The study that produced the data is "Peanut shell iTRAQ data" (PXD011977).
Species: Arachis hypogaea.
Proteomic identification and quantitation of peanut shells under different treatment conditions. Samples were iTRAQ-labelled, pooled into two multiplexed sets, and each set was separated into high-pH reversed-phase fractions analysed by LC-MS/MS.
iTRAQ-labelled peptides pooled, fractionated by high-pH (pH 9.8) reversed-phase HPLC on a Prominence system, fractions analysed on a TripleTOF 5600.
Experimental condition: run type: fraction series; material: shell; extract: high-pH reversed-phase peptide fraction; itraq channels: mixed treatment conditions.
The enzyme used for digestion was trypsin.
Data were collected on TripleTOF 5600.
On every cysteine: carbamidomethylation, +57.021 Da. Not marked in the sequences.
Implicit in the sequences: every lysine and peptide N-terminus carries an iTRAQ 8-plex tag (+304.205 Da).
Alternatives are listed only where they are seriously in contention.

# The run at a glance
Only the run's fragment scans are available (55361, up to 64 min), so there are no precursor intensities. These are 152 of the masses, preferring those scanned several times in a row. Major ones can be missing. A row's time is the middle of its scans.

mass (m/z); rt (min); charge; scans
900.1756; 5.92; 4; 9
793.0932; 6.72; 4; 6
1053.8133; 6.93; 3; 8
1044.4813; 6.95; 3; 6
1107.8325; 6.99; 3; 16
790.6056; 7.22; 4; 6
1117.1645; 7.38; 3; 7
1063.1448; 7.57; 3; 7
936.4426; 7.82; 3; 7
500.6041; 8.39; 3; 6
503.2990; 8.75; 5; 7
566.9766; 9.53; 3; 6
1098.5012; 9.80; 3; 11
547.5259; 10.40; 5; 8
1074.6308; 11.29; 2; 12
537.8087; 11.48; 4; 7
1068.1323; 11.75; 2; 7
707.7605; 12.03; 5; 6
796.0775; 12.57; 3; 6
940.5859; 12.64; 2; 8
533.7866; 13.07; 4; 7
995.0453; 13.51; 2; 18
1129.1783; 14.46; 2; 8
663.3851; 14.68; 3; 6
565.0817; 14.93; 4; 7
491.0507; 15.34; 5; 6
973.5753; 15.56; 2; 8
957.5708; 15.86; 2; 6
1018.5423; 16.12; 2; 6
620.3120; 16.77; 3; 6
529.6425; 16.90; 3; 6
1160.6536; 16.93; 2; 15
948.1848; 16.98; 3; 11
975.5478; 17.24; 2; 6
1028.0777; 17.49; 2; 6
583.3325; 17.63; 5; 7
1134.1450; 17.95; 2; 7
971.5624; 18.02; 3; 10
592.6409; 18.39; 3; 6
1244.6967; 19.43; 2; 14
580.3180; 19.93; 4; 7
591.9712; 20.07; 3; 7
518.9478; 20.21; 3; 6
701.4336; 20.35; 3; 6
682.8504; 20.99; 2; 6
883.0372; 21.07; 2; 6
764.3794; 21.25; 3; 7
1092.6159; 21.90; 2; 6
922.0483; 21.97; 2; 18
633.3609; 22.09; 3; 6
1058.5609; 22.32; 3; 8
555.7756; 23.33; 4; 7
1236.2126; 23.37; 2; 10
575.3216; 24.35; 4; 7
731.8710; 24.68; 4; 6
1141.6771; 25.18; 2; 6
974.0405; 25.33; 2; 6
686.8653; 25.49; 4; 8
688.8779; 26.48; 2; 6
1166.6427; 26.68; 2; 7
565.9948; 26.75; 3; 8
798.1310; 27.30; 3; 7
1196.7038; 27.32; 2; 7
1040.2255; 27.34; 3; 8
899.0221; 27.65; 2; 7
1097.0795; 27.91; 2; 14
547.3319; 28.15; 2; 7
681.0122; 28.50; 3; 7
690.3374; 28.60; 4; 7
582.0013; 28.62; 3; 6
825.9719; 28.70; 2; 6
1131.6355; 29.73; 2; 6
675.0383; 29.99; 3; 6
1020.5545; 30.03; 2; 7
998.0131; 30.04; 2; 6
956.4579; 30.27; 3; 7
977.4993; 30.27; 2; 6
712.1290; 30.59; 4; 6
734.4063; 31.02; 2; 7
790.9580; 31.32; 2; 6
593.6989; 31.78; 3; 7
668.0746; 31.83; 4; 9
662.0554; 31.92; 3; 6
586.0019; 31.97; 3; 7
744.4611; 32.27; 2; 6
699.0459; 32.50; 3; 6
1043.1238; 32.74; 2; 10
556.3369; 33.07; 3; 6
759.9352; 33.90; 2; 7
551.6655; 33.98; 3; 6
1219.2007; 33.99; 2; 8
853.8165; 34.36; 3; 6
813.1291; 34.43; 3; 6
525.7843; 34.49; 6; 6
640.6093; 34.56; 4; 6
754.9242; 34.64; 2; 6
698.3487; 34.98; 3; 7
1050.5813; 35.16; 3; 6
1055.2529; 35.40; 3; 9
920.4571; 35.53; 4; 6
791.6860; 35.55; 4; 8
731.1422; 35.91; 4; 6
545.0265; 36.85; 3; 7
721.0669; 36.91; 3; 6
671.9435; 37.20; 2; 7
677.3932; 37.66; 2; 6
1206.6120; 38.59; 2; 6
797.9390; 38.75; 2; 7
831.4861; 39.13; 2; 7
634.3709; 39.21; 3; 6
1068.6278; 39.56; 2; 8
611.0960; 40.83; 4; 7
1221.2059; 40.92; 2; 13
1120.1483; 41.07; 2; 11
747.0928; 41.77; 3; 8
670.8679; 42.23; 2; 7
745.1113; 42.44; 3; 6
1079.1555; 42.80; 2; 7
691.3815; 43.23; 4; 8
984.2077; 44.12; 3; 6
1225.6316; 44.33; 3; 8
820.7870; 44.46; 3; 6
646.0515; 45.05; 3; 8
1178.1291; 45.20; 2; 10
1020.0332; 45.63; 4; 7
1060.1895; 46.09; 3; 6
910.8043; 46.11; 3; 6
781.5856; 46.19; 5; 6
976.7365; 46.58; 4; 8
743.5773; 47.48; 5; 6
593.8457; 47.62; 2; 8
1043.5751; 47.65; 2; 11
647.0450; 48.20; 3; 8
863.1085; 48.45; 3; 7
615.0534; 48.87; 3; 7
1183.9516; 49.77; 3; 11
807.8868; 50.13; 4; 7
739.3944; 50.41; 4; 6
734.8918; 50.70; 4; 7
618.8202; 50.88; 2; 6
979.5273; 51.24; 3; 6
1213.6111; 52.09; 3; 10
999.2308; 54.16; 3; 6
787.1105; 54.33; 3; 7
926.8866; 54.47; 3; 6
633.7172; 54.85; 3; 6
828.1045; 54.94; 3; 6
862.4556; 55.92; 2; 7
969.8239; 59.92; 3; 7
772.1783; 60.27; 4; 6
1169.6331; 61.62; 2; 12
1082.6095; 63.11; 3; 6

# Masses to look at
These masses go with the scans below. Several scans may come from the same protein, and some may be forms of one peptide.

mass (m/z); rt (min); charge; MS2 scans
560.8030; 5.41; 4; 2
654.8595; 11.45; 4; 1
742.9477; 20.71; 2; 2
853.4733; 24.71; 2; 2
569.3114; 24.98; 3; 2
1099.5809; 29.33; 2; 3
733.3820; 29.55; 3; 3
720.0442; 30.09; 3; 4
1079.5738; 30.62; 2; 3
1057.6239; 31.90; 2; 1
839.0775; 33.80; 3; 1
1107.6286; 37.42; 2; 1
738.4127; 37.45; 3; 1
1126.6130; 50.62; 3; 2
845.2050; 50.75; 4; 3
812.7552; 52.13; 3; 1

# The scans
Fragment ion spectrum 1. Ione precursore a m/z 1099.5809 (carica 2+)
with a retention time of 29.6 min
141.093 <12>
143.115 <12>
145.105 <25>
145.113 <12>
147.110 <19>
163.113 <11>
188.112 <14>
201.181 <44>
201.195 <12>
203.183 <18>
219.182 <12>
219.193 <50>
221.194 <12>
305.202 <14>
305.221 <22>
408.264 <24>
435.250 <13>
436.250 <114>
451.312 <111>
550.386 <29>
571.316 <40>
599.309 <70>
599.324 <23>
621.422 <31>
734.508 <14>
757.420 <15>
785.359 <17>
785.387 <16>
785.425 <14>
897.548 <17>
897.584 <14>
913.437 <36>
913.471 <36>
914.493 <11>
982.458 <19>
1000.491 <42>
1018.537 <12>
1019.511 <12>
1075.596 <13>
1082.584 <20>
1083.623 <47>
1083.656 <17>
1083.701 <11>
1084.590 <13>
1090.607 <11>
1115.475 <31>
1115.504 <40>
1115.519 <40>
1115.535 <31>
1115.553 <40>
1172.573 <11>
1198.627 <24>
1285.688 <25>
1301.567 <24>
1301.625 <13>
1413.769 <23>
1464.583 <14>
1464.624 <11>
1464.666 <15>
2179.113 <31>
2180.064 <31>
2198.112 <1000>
Rank 1: MYWQSN(deam)GEYLAVK - 99%
Labelled peaks: 408.264 = a(1) | 436.250 = b(1) | 451.312 = y(1) | 550.386 = y(2) | 571.316 = a(2) | 599.324 = b(2) | 621.422 = y(3) | 734.508 = y(4) | 785.387 = b(3) | 897.584 = y(5) | 913.471 = b(4) | 982.458 = b(5)-H2O | 1000.491 = b(5) | 1083.623 = y(7) | 1115.519 = b(6) | 1285.688 = y(9) | 1301.567 = b(8) | 1413.769 = y(10) | 1464.624 = b(9)

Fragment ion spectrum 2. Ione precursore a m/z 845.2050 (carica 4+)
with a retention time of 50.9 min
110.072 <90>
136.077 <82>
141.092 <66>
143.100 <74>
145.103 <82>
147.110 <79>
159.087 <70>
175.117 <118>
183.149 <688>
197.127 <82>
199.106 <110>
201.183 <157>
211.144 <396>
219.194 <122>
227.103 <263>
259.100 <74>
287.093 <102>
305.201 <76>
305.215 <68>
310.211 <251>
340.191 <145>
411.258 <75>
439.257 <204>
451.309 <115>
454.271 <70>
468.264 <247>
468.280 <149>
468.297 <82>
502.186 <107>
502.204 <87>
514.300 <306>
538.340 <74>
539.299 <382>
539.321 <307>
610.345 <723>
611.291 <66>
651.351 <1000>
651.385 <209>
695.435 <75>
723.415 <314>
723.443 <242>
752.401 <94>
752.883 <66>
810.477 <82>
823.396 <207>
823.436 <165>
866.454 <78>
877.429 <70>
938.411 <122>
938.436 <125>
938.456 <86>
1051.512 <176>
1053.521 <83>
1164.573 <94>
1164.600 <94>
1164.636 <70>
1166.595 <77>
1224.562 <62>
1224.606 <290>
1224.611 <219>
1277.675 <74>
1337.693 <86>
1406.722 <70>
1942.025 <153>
Rank 1: YAAISQDNGLVPIVEPEILLDGDHPIER - 99%
Labelled peaks: 110.072 = imm H | 136.077 = imm Y | 175.117 = y(1) | 183.149 = int PI-CO | 197.127 = int VP | 199.106 = int EP-CO | 211.144 = int PI | 227.103 = int EP | 305.215 = cleaved tag | 310.211 = int LVP | 439.257 = int PIVE | 468.280 = b(1) | 514.300 = y(4) | 539.321 = b(2) | 610.345 = b(3) | 651.351 = y(5) | 695.435 = a(4) | 723.443 = b(4) | 752.401 = y(13)++ | 810.477 = b(5) | 823.396 = y(7) | 866.454 = y(15)++ | 938.436 = y(8) | 1051.512 = y(9) | 1164.600 = y(10) | 1224.611 = b(9) | 1277.675 = y(11) | 1337.693 = b(10) | 1406.722 = y(12) | 1942.025 = y(17)

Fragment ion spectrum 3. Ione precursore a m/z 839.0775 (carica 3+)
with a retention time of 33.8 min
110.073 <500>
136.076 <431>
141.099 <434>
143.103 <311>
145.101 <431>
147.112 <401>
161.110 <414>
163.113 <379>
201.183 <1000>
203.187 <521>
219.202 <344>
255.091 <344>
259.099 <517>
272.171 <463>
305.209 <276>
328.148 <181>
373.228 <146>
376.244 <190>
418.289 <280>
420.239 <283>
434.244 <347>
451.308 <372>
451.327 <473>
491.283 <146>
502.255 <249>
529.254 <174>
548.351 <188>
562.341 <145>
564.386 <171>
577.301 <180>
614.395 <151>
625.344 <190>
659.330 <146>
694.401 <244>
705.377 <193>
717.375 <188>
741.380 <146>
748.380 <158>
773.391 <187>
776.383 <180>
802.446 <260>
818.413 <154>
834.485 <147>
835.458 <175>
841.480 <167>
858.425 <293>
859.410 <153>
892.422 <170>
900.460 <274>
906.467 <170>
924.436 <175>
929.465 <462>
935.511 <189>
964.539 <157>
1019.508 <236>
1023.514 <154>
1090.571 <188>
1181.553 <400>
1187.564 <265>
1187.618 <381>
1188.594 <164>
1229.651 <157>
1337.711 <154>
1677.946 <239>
Rank 1: EYGFGAHDFPASGVFEVEPR - 90%
Labelled peaks: 110.073 = imm H | 136.076 = imm Y | 272.171 = y(2) | 659.330 = y(12)-NH3++ | 776.383 = y(6) | 858.425 = b(5) | 929.465 = b(6) | 1019.508 = y(9) | 1090.571 = y(10) | 1181.553 = b(8) | 1187.618 = y(11)

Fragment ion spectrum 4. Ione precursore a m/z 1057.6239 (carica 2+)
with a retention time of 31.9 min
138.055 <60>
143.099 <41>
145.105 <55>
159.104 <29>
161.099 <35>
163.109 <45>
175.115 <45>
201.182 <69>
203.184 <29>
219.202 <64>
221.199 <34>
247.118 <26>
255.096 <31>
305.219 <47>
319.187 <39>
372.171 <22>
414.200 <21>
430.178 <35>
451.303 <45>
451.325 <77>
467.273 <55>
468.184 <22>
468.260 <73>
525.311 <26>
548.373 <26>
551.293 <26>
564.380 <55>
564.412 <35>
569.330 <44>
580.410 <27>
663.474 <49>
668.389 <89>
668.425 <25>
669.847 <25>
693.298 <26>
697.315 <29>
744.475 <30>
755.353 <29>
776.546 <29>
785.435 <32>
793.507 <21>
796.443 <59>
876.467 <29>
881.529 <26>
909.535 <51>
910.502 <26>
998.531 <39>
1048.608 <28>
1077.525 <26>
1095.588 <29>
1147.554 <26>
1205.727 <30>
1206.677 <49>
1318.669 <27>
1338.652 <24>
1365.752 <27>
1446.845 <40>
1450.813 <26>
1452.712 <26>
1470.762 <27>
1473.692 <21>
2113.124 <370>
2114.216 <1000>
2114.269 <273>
Rank 1: YTVQLGENELVLK - 90%
Labelled peaks: 451.325 = y(1) | 564.412 = y(2) | 569.330 = b(2) | 663.474 = y(3) | 668.389 = b(3) | 776.546 = y(4) | 796.443 = b(4) | 909.535 = b(5) | 1048.608 = precursor-H2O++ | 1095.588 = b(7) | 1205.727 = y(8) | 1446.845 = y(10)

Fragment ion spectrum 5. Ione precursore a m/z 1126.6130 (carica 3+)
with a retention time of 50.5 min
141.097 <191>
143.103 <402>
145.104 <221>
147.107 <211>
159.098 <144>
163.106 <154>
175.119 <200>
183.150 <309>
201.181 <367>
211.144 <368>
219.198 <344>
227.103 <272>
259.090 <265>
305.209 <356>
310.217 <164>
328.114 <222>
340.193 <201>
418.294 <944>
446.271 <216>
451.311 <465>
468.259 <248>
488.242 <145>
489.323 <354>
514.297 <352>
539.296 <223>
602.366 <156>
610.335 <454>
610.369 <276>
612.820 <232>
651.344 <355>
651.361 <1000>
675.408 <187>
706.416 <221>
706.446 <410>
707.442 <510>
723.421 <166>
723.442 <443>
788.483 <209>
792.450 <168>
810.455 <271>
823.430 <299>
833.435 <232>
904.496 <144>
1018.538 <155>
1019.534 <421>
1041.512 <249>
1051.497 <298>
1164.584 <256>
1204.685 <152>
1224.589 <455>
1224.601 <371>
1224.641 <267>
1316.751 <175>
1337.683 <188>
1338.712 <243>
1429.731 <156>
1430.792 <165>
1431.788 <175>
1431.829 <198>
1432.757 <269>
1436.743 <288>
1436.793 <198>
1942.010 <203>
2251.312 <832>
Same neutral mass as scan 2, at another charge and at about the same time. The peaks in common include that scan's b(9), b(10), y(1), y(4), y(5), y(9), y(10) and y(17).
Rank 1: YAAISQDNGLVPIVEPEILLDGDHPIER - 90%
Labelled peaks: 175.119 = y(1) | 305.209 = cleaved tag | 514.297 = y(4) | 610.335 = b(3) | 651.361 = y(5) | 723.442 = b(4) | 792.450 = b(5)-H2O | 810.455 = b(5) | 1051.497 = y(9) | 1164.584 = y(10) | 1224.601 = b(9) | 1337.683 = b(10) | 1432.757 = b(24)++ | 1436.793 = b(11) | 1942.010 = y(17)

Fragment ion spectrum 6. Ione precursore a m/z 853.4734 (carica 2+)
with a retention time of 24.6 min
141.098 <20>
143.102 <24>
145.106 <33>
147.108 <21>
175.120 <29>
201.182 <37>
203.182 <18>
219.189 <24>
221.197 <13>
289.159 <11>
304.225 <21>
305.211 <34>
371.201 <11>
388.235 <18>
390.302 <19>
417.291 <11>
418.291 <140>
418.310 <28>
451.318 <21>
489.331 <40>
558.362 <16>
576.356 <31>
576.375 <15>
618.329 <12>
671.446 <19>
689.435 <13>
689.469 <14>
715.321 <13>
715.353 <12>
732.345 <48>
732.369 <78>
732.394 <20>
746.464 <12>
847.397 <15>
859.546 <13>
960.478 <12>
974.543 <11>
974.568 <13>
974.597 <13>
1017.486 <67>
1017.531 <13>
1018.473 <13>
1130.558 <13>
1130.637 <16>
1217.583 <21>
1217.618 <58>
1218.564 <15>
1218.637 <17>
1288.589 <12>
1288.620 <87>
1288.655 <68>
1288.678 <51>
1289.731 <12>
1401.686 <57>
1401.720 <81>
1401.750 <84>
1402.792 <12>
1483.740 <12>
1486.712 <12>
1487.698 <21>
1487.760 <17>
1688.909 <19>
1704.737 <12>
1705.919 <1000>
Rank 1: LASIGLDNTEVNR - 99%
Labelled peaks: 175.120 = y(1) | 289.159 = y(2) | 305.211 = cleaved tag | 371.201 = y(3)-NH3 | 388.235 = y(3) | 390.302 = a(1) | 418.291 = b(1) | 489.331 = b(2) | 558.362 = b(3)-H2O | 576.375 = b(3) | 618.329 = y(5) | 671.446 = b(4)-H2O | 732.369 = y(6) | 746.464 = b(5) | 847.397 = y(7) | 859.546 = b(6) | 960.478 = y(8) | 974.597 = b(7) | 1017.486 = y(9) | 1130.558 = y(10) | 1217.618 = y(11) | 1288.655 = y(12)

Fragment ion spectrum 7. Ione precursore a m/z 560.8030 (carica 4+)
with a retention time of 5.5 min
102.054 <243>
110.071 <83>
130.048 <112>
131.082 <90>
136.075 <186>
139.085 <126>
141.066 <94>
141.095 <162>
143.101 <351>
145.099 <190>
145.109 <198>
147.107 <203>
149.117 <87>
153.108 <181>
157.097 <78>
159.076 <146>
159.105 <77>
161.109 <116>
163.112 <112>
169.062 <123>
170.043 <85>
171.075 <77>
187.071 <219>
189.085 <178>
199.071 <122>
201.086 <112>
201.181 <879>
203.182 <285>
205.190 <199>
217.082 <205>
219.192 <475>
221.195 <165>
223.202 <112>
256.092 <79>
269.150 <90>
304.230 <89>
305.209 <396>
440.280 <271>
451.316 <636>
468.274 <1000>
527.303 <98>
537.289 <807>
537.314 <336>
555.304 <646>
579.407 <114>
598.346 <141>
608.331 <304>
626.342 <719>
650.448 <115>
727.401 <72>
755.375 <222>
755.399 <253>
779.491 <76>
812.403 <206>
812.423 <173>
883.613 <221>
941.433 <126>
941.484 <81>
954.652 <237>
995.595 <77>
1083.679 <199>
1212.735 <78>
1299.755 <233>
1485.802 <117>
Rank 1: YSAEGESEEAKK - 98%
Labelled peaks: 102.054 = imm E | 131.082 = int SA-CO | 136.075 = imm Y | 141.066 = int SA-H2O | 159.076 = int SA | 169.062 = int EG-H2O | 187.071 = int EG | 189.085 = int ES-CO | 199.071 = int ES-H2O | 201.086 = int AE | 217.082 = int ES | 305.209 = cleaved tag | 440.280 = a(1) | 451.316 = y(1) | 468.274 = b(1) | 537.289 = b(2)-H2O | 555.304 = b(2) | 598.346 = a(3) | 608.331 = b(3)-H2O | 626.342 = b(3) | 812.403 = b(5) | 883.613 = y(2) | 954.652 = y(3) | 1212.735 = y(5) | 1299.755 = y(6)

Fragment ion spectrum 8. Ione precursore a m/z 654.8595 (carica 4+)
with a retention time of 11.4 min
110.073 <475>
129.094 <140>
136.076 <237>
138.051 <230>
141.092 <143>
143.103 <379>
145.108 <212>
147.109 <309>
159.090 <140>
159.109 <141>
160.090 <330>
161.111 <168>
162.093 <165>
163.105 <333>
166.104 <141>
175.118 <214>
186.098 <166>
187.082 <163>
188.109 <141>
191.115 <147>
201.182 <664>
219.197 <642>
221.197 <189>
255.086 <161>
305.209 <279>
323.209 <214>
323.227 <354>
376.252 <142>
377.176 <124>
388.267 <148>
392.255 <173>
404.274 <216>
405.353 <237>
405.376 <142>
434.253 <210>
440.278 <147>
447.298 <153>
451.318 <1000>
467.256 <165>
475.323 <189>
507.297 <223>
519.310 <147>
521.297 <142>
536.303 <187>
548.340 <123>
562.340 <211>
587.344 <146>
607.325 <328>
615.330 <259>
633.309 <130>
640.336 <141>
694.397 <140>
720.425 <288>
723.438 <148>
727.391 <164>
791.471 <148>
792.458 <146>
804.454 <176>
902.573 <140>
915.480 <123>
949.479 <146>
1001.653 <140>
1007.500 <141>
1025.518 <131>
Rank 1: no reliable match

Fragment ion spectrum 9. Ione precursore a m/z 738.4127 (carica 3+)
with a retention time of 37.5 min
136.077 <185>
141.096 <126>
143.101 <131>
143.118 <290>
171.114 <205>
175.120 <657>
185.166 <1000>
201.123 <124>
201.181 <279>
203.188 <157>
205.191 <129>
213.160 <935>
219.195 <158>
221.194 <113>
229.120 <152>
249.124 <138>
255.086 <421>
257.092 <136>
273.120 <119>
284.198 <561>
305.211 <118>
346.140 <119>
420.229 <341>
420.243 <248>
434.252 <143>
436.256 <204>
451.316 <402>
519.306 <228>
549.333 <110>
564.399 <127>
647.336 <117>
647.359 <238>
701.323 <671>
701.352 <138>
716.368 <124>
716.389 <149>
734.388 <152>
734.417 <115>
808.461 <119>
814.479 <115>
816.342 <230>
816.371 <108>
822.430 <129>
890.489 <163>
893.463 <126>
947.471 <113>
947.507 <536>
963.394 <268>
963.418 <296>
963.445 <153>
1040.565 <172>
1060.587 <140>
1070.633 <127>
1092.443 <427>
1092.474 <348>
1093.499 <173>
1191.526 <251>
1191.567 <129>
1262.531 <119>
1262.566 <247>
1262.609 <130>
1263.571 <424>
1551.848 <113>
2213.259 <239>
Rank 1: DVQSVGGILTMEDLK - 99%
Labelled peaks: 305.211 = cleaved tag | 420.243 = b(1) | 451.316 = y(1) | 519.306 = b(2) | 564.399 = y(2) | 647.359 = b(3) | 716.389 = b(4)-H2O | 734.388 = b(4) | 808.461 = y(4) | 890.489 = b(6) | 947.507 = b(7) | 1040.565 = y(6) | 1060.587 = b(8)

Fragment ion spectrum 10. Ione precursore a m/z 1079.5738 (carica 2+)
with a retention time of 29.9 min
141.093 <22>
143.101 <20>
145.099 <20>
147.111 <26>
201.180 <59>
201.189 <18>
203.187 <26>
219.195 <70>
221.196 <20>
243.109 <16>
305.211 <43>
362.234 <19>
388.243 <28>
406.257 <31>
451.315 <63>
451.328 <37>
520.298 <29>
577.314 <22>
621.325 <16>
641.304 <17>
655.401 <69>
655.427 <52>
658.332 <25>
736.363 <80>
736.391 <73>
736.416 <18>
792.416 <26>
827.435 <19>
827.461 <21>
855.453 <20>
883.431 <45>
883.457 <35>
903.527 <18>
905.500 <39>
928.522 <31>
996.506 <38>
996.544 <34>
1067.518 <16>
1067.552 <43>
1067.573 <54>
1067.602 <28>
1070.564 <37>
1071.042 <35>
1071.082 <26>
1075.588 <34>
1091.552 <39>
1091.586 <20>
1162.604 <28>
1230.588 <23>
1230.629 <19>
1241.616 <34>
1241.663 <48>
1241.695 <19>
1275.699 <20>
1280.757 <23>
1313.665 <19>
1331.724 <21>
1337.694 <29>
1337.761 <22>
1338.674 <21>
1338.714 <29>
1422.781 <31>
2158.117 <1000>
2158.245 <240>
Rank 1: TNTDFLAYTGDGFK - 75%
Labelled peaks: 406.257 = b(1) | 451.315 = y(1) | 520.298 = b(2) | 655.401 = y(3) | 736.391 = b(4) | 827.461 = y(5) | 855.453 = a(5) | 883.457 = b(5) | 928.522 = y(6) | 996.544 = b(6) | 1067.573 = b(7) | 1070.564 = precursor-H2O++ | 1071.042 = precursor-NH3++ | 1091.552 = y(7) | 1162.604 = y(8) | 1230.629 = b(8) | 1275.699 = y(9) | 1313.665 = b(9)-H2O | 1422.781 = y(10)

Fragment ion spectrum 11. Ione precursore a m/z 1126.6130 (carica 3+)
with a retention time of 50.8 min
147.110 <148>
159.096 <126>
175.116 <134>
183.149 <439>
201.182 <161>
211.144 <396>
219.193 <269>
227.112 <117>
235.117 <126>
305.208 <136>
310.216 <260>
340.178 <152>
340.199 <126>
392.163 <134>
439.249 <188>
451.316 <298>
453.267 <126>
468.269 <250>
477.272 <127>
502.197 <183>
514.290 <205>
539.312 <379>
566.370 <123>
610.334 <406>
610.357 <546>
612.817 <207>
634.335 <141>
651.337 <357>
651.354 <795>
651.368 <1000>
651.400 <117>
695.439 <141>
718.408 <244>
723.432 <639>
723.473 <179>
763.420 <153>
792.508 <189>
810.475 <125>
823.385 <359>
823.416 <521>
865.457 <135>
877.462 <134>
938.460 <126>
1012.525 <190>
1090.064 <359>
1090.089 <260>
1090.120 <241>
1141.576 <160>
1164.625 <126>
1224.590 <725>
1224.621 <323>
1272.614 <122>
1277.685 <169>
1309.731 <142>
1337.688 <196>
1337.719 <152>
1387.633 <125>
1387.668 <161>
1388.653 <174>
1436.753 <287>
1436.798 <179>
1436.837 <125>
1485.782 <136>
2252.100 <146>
The same precursor as scan 5 and at about the same time. Recurring here: scan 5's b(4), b(9), b(10), y(1), y(4) and y(5).
Rank 1: YAAISQDNGLVPIVEPEILLDGDHPIER - 90%
Labelled peaks: 175.116 = y(1) | 453.267 = int PEIL | 468.269 = b(1) | 514.290 = y(4) | 539.312 = b(2) | 610.357 = b(3) | 634.335 = y(5)-NH3 | 651.354 = y(5) | 695.439 = a(4) | 723.432 = b(4) | 810.475 = b(5) | 823.416 = y(7) | 1012.525 = y(18)-NH3++ | 1224.621 = b(9) | 1277.685 = y(11) | 1337.688 = b(10) | 1436.753 = b(11) | 1485.782 = y(13)-H2O

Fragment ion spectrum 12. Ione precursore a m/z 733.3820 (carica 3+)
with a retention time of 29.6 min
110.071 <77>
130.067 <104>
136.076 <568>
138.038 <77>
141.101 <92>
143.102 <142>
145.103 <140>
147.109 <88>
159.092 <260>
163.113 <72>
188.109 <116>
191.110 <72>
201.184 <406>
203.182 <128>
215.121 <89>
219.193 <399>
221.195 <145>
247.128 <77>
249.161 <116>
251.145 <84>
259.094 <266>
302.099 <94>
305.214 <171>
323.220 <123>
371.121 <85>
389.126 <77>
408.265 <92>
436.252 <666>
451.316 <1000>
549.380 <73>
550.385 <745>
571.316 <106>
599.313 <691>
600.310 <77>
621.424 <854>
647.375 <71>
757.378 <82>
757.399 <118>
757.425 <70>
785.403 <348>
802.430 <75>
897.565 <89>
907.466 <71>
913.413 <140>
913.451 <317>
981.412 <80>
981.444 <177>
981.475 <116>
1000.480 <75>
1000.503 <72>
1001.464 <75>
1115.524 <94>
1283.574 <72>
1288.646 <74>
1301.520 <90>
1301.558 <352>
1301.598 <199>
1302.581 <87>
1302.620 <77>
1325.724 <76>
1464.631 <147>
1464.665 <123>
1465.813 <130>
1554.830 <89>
Same neutral mass as scan 1, in a different charge state and at about the same time. The peaks in common include scan 1's b(5), b(6), b(8), b(9), y(1), y(2), y(3) and y(5).
Rank 1: MYWQSN(deam)GEYLAVK - 95%
Labelled peaks: 136.076 = imm Y | 159.092 = imm W | 302.099 = int N(deam)GE | 305.214 = cleaved tag | 389.126 = int SN(deam)GE | 436.252 = b(1) | 451.316 = y(1) | 550.385 = y(2) | 571.316 = a(2) | 599.313 = b(2) | 621.424 = y(3) | 757.399 = a(3) | 785.403 = b(3) | 897.565 = y(5) | 913.451 = b(4) | 1000.480 = b(5) | 1115.524 = b(6) | 1283.574 = b(8)-H2O | 1301.558 = b(8) | 1464.631 = b(9)

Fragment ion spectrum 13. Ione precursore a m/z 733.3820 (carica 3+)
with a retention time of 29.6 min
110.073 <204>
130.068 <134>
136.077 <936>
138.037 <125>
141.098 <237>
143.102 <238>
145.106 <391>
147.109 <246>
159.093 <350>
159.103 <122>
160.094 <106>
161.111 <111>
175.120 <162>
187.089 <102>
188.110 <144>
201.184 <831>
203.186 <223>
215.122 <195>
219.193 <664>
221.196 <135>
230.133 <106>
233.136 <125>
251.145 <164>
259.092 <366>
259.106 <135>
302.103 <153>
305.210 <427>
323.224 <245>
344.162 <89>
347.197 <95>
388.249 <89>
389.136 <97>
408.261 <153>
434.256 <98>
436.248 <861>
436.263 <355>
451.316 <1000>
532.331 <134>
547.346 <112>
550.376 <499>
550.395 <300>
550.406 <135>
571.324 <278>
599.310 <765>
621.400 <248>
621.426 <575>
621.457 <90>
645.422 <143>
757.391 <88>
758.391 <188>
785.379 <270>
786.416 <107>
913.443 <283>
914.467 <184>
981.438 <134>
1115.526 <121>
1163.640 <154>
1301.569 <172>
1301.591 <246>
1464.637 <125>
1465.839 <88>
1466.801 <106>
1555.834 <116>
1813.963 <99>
The same precursor as scan 12 and at about the same time. Recurring here: that scan's b(2), b(4), b(6), b(8), b(9), y(1), y(2) and y(3).
Rank 1: MYWQSN(deam)GEYLAVK - 98%
Labelled peaks: 136.077 = imm Y | 159.093 = imm W | 160.094 = imm W isotope | 305.210 = cleaved tag | 408.261 = a(1) | 436.248 = b(1) | 451.316 = y(1) | 550.395 = y(2) | 571.324 = a(2) | 599.310 = b(2) | 621.426 = y(3) | 757.391 = a(3) | 913.443 = b(4) | 1115.526 = b(6) | 1301.569 = b(8) | 1464.637 = b(9)

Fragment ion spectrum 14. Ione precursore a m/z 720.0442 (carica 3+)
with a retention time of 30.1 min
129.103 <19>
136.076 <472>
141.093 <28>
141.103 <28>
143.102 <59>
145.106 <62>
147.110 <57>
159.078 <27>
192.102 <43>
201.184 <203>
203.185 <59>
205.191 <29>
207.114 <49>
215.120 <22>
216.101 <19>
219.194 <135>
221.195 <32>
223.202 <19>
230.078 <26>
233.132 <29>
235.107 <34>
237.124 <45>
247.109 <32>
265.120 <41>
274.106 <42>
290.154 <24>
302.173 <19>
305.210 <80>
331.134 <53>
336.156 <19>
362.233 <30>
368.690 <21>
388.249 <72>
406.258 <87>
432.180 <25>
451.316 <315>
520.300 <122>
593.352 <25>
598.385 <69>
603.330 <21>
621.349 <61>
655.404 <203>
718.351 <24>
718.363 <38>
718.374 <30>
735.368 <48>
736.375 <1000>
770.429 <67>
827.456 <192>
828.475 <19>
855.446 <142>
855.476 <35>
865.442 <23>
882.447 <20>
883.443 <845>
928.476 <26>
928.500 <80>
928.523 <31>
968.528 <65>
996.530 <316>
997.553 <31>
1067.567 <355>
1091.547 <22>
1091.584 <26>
Rank 1: TNTDFLAYTGDGFK - 75%
Labelled peaks: 136.076 = imm Y | 159.078 = int TG | 207.114 = int AY-CO | 230.078 = int GDG | 235.107 = int AY | 305.210 = cleaved tag | 336.156 = int AYT | 406.258 = b(1) | 451.316 = y(1) | 520.300 = b(2) | 593.352 = a(3) | 598.385 = y(2) | 603.330 = b(3)-H2O | 621.349 = b(3) | 655.404 = y(3) | 718.363 = b(4)-H2O | 736.375 = b(4) | 770.429 = y(4) | 827.456 = y(5) | 855.446 = a(5) | 865.442 = b(5)-H2O | 883.443 = b(5) | 928.500 = y(6) | 968.528 = a(6) | 996.530 = b(6) | 1067.567 = b(7)

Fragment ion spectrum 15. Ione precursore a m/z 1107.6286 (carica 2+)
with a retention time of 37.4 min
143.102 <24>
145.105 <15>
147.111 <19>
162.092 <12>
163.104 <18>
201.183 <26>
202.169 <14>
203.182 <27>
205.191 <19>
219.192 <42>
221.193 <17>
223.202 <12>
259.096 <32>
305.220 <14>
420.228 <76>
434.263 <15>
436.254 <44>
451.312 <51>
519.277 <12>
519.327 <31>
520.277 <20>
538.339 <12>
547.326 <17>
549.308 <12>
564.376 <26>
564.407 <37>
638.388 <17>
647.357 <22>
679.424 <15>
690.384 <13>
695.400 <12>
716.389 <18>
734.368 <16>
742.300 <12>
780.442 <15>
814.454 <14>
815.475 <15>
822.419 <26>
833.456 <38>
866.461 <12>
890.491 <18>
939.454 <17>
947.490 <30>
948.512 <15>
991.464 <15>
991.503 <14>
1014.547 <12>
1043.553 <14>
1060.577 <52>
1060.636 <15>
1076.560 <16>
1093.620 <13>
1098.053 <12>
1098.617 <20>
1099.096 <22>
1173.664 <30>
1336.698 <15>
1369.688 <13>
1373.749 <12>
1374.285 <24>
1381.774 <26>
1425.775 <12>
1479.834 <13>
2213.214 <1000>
Rank 1: DVQSVGGILTMEDLK at M+1 - 90%
Labelled peaks: 420.228 = b(1) | 451.312 = y(1) | 564.407 = y(2) | 647.357 = b(3) | 679.424 = y(3) | 716.389 = b(4)-H2O | 833.456 = b(5) | 890.491 = b(6) | 947.490 = b(7) | 1043.553 = b(8)-NH3 | 1060.577 = b(8) | 1173.664 = b(9) | 1479.834 = y(11) | 2213.214 = precursor

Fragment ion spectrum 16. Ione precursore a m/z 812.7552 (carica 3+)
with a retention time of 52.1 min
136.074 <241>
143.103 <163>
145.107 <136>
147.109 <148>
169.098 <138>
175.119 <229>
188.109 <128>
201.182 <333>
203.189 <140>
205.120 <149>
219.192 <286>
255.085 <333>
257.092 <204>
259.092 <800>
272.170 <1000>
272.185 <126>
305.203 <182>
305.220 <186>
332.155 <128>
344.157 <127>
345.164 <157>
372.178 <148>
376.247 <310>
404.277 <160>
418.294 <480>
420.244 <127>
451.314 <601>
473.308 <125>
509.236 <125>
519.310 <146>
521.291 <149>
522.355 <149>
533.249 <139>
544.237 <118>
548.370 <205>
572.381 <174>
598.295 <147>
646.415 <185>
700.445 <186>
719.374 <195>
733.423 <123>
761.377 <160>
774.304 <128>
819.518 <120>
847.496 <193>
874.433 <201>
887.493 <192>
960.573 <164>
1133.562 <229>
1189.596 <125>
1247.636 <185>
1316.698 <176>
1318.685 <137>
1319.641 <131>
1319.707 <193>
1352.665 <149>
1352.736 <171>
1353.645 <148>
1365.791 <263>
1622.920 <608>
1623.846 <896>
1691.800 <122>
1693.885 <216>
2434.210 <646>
Rank 1: IPAGSSSATDLEEIYFEFR - 45%; LPAGSSSATDLEEIYFEFR - 45%
The sequence fits with Ile and with Leu.
Labelled peaks for the first candidate: 136.074 = imm Y | 175.119 = y(1) | 372.178 = y(5)-H2O++ | 418.294 = b(1) | 598.295 = y(4) | 761.377 = y(5) | 874.433 = y(6)

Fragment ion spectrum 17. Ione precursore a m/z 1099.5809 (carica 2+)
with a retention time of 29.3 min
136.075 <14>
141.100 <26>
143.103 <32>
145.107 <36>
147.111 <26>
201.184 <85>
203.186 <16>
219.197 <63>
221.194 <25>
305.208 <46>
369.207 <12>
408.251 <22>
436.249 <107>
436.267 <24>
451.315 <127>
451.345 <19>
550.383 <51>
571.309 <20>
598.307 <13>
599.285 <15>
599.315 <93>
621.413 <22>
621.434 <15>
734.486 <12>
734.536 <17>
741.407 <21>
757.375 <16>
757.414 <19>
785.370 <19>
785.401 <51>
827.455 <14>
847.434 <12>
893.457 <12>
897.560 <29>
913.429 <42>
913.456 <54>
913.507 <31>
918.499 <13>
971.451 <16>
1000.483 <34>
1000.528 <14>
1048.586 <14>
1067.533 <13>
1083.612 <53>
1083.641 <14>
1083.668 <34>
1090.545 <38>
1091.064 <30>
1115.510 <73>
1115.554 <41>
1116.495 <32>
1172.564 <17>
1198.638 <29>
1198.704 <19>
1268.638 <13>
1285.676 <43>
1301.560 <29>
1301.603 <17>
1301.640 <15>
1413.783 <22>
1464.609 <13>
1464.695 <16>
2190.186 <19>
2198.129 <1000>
The same precursor as scan 1 and at about the same time. Recurring here: scan 1's b(5), b(6), b(8), y(1), y(2), y(3), y(7) and y(9).
Rank 1: MYWQSN(deam)GEYLAVK - 99%
Labelled peaks: 136.075 = imm Y | 408.251 = a(1) | 436.249 = b(1) | 451.315 = y(1) | 550.383 = y(2) | 599.315 = b(2) | 621.434 = y(3) | 757.414 = a(3) | 785.401 = b(3) | 897.560 = y(5) | 913.456 = b(4) | 1000.483 = b(5) | 1083.641 = y(7) | 1091.064 = precursor-NH3++ | 1115.510 = b(6) | 1198.638 = y(8) | 1285.676 = y(9) | 1301.560 = b(8) | 2198.129 = precursor

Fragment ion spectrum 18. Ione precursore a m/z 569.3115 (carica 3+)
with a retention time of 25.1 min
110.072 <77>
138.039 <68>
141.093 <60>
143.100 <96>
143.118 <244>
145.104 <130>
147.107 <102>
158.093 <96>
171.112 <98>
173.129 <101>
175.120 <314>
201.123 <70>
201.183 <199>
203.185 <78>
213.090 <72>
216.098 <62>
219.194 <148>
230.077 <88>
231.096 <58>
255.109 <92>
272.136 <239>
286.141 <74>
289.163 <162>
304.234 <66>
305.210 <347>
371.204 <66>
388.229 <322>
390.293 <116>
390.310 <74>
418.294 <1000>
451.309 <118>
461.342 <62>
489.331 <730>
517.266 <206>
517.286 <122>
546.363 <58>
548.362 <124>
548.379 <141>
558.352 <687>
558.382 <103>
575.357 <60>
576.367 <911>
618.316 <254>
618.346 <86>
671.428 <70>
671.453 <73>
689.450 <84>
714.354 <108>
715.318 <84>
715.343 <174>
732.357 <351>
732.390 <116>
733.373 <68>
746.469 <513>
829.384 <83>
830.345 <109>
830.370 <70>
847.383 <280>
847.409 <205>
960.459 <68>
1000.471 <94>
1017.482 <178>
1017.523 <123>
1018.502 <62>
The same neutral mass as scan 6, in a different charge state. Recurring here: that scan's y(1), y(2), y(3), y(5), y(6), y(7), y(8) and y(9).
Rank 1: LASIGLDNTEVNR - 99%
Labelled peaks: 143.118 = int IG-CO | 158.093 = y(1)-NH3 | 171.112 = int IG | 173.129 = int SI-CO | 175.120 = y(1) | 201.123 = int SI | 216.098 = int NT | 230.077 = int DN | 231.096 = int TE | 272.136 = y(2)-NH3 | 289.163 = y(2) | 305.210 = cleaved tag | 371.204 = y(3)-NH3 | 388.229 = y(3) | 390.293 = a(1) | 418.294 = b(1) | 461.342 = a(2) | 489.331 = b(2) | 517.266 = y(4) | 548.379 = a(3) | 558.352 = b(3)-H2O | 576.367 = b(3) | 618.316 = y(5) | 671.428 = b(4)-H2O | 689.450 = b(4) | 714.354 = y(6)-H2O | 715.343 = y(6)-NH3 | 732.357 = y(6) | 746.469 = b(5) | 829.384 = y(7)-H2O | 830.370 = y(7)-NH3 | 847.383 = y(7) | 960.459 = y(8) | 1000.471 = y(9)-NH3 | 1017.482 = y(9)

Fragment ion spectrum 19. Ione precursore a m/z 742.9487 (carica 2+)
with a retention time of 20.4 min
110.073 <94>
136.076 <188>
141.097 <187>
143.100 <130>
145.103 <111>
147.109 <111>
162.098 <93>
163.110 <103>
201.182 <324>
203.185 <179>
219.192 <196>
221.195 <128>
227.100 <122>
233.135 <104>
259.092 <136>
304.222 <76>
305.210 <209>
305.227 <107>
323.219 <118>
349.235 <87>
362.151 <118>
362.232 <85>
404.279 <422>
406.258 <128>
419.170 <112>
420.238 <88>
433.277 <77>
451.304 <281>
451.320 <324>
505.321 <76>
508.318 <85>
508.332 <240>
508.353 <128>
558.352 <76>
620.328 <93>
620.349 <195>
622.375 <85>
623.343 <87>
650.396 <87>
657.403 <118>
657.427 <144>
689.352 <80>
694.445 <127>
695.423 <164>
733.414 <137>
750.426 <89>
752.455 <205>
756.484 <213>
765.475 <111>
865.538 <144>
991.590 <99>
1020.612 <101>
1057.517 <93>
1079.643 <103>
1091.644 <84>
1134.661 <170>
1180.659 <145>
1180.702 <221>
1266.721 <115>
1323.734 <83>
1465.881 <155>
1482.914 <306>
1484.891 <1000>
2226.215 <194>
Rank 1: no peptide assigned

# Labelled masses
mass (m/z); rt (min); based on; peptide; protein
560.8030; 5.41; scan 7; YSAEGESEEAKK; Fructose-bisphosphate aldolase (A0A444XV97)
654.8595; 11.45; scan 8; not assigned; -
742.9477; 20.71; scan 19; not assigned; -
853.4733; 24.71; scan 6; LASIGLDNTEVNR; Fructose-bisphosphate aldolase (A0A444XV97)
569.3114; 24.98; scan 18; LASIGLDNTEVNR; Fructose-bisphosphate aldolase (A0A444XV97)
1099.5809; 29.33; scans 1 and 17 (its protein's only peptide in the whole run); MYWQSN(deam)GEYLAVK; Eukaryotic translation initiation factor 3 subunit B (A0A444X619) (rests on one peptide)
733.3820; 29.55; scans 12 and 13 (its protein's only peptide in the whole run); MYWQSN(deam)GEYLAVK; Eukaryotic translation initiation factor 3 subunit B (A0A444X619) (rests on one peptide)
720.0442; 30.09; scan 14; TNTDFLAYTGDGFK (uncertain); -
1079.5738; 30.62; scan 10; TNTDFLAYTGDGFK (uncertain); -
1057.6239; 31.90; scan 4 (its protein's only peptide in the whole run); YTVQLGENELVLK; Prefoldin subunit (A0A6B9V5N7) (rests on one peptide)
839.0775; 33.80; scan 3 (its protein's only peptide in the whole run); EYGFGAHDFPASGVFEVEPR; PPPDE domain-containing protein (A0A444Z3E4) (rests on one peptide)
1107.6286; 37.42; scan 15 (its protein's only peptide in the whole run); DVQSVGGILTMEDLK at M+1; Glutathione hydrolase (A0A445B8M8) (rests on one peptide)
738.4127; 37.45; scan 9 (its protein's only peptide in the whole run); DVQSVGGILTMEDLK; Glutathione hydrolase (A0A445B8M8) (rests on one peptide)
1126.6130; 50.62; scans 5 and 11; YAAISQDNGLVPIVEPEILLDGDHPIER; Fructose-bisphosphate aldolase (A0A444XV97)
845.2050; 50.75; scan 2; YAAISQDNGLVPIVEPEILLDGDHPIER; Fructose-bisphosphate aldolase (A0A444XV97)
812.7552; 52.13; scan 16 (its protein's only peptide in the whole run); IPAGSSSATDLEEIYFEFR (I or L uncertain); Manganese-transporting ATPase PDR2 (A0A445C1J5) (rests on one peptide)

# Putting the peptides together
- Scans 2, 5, 6, 7, 11 and 18: 3 peptides of Fructose-bisphosphate aldolase (Ahy_B09g099913, A0A444XV97). These scans cover residues 79-91, 207-234 and 374-385 of its 394 residues.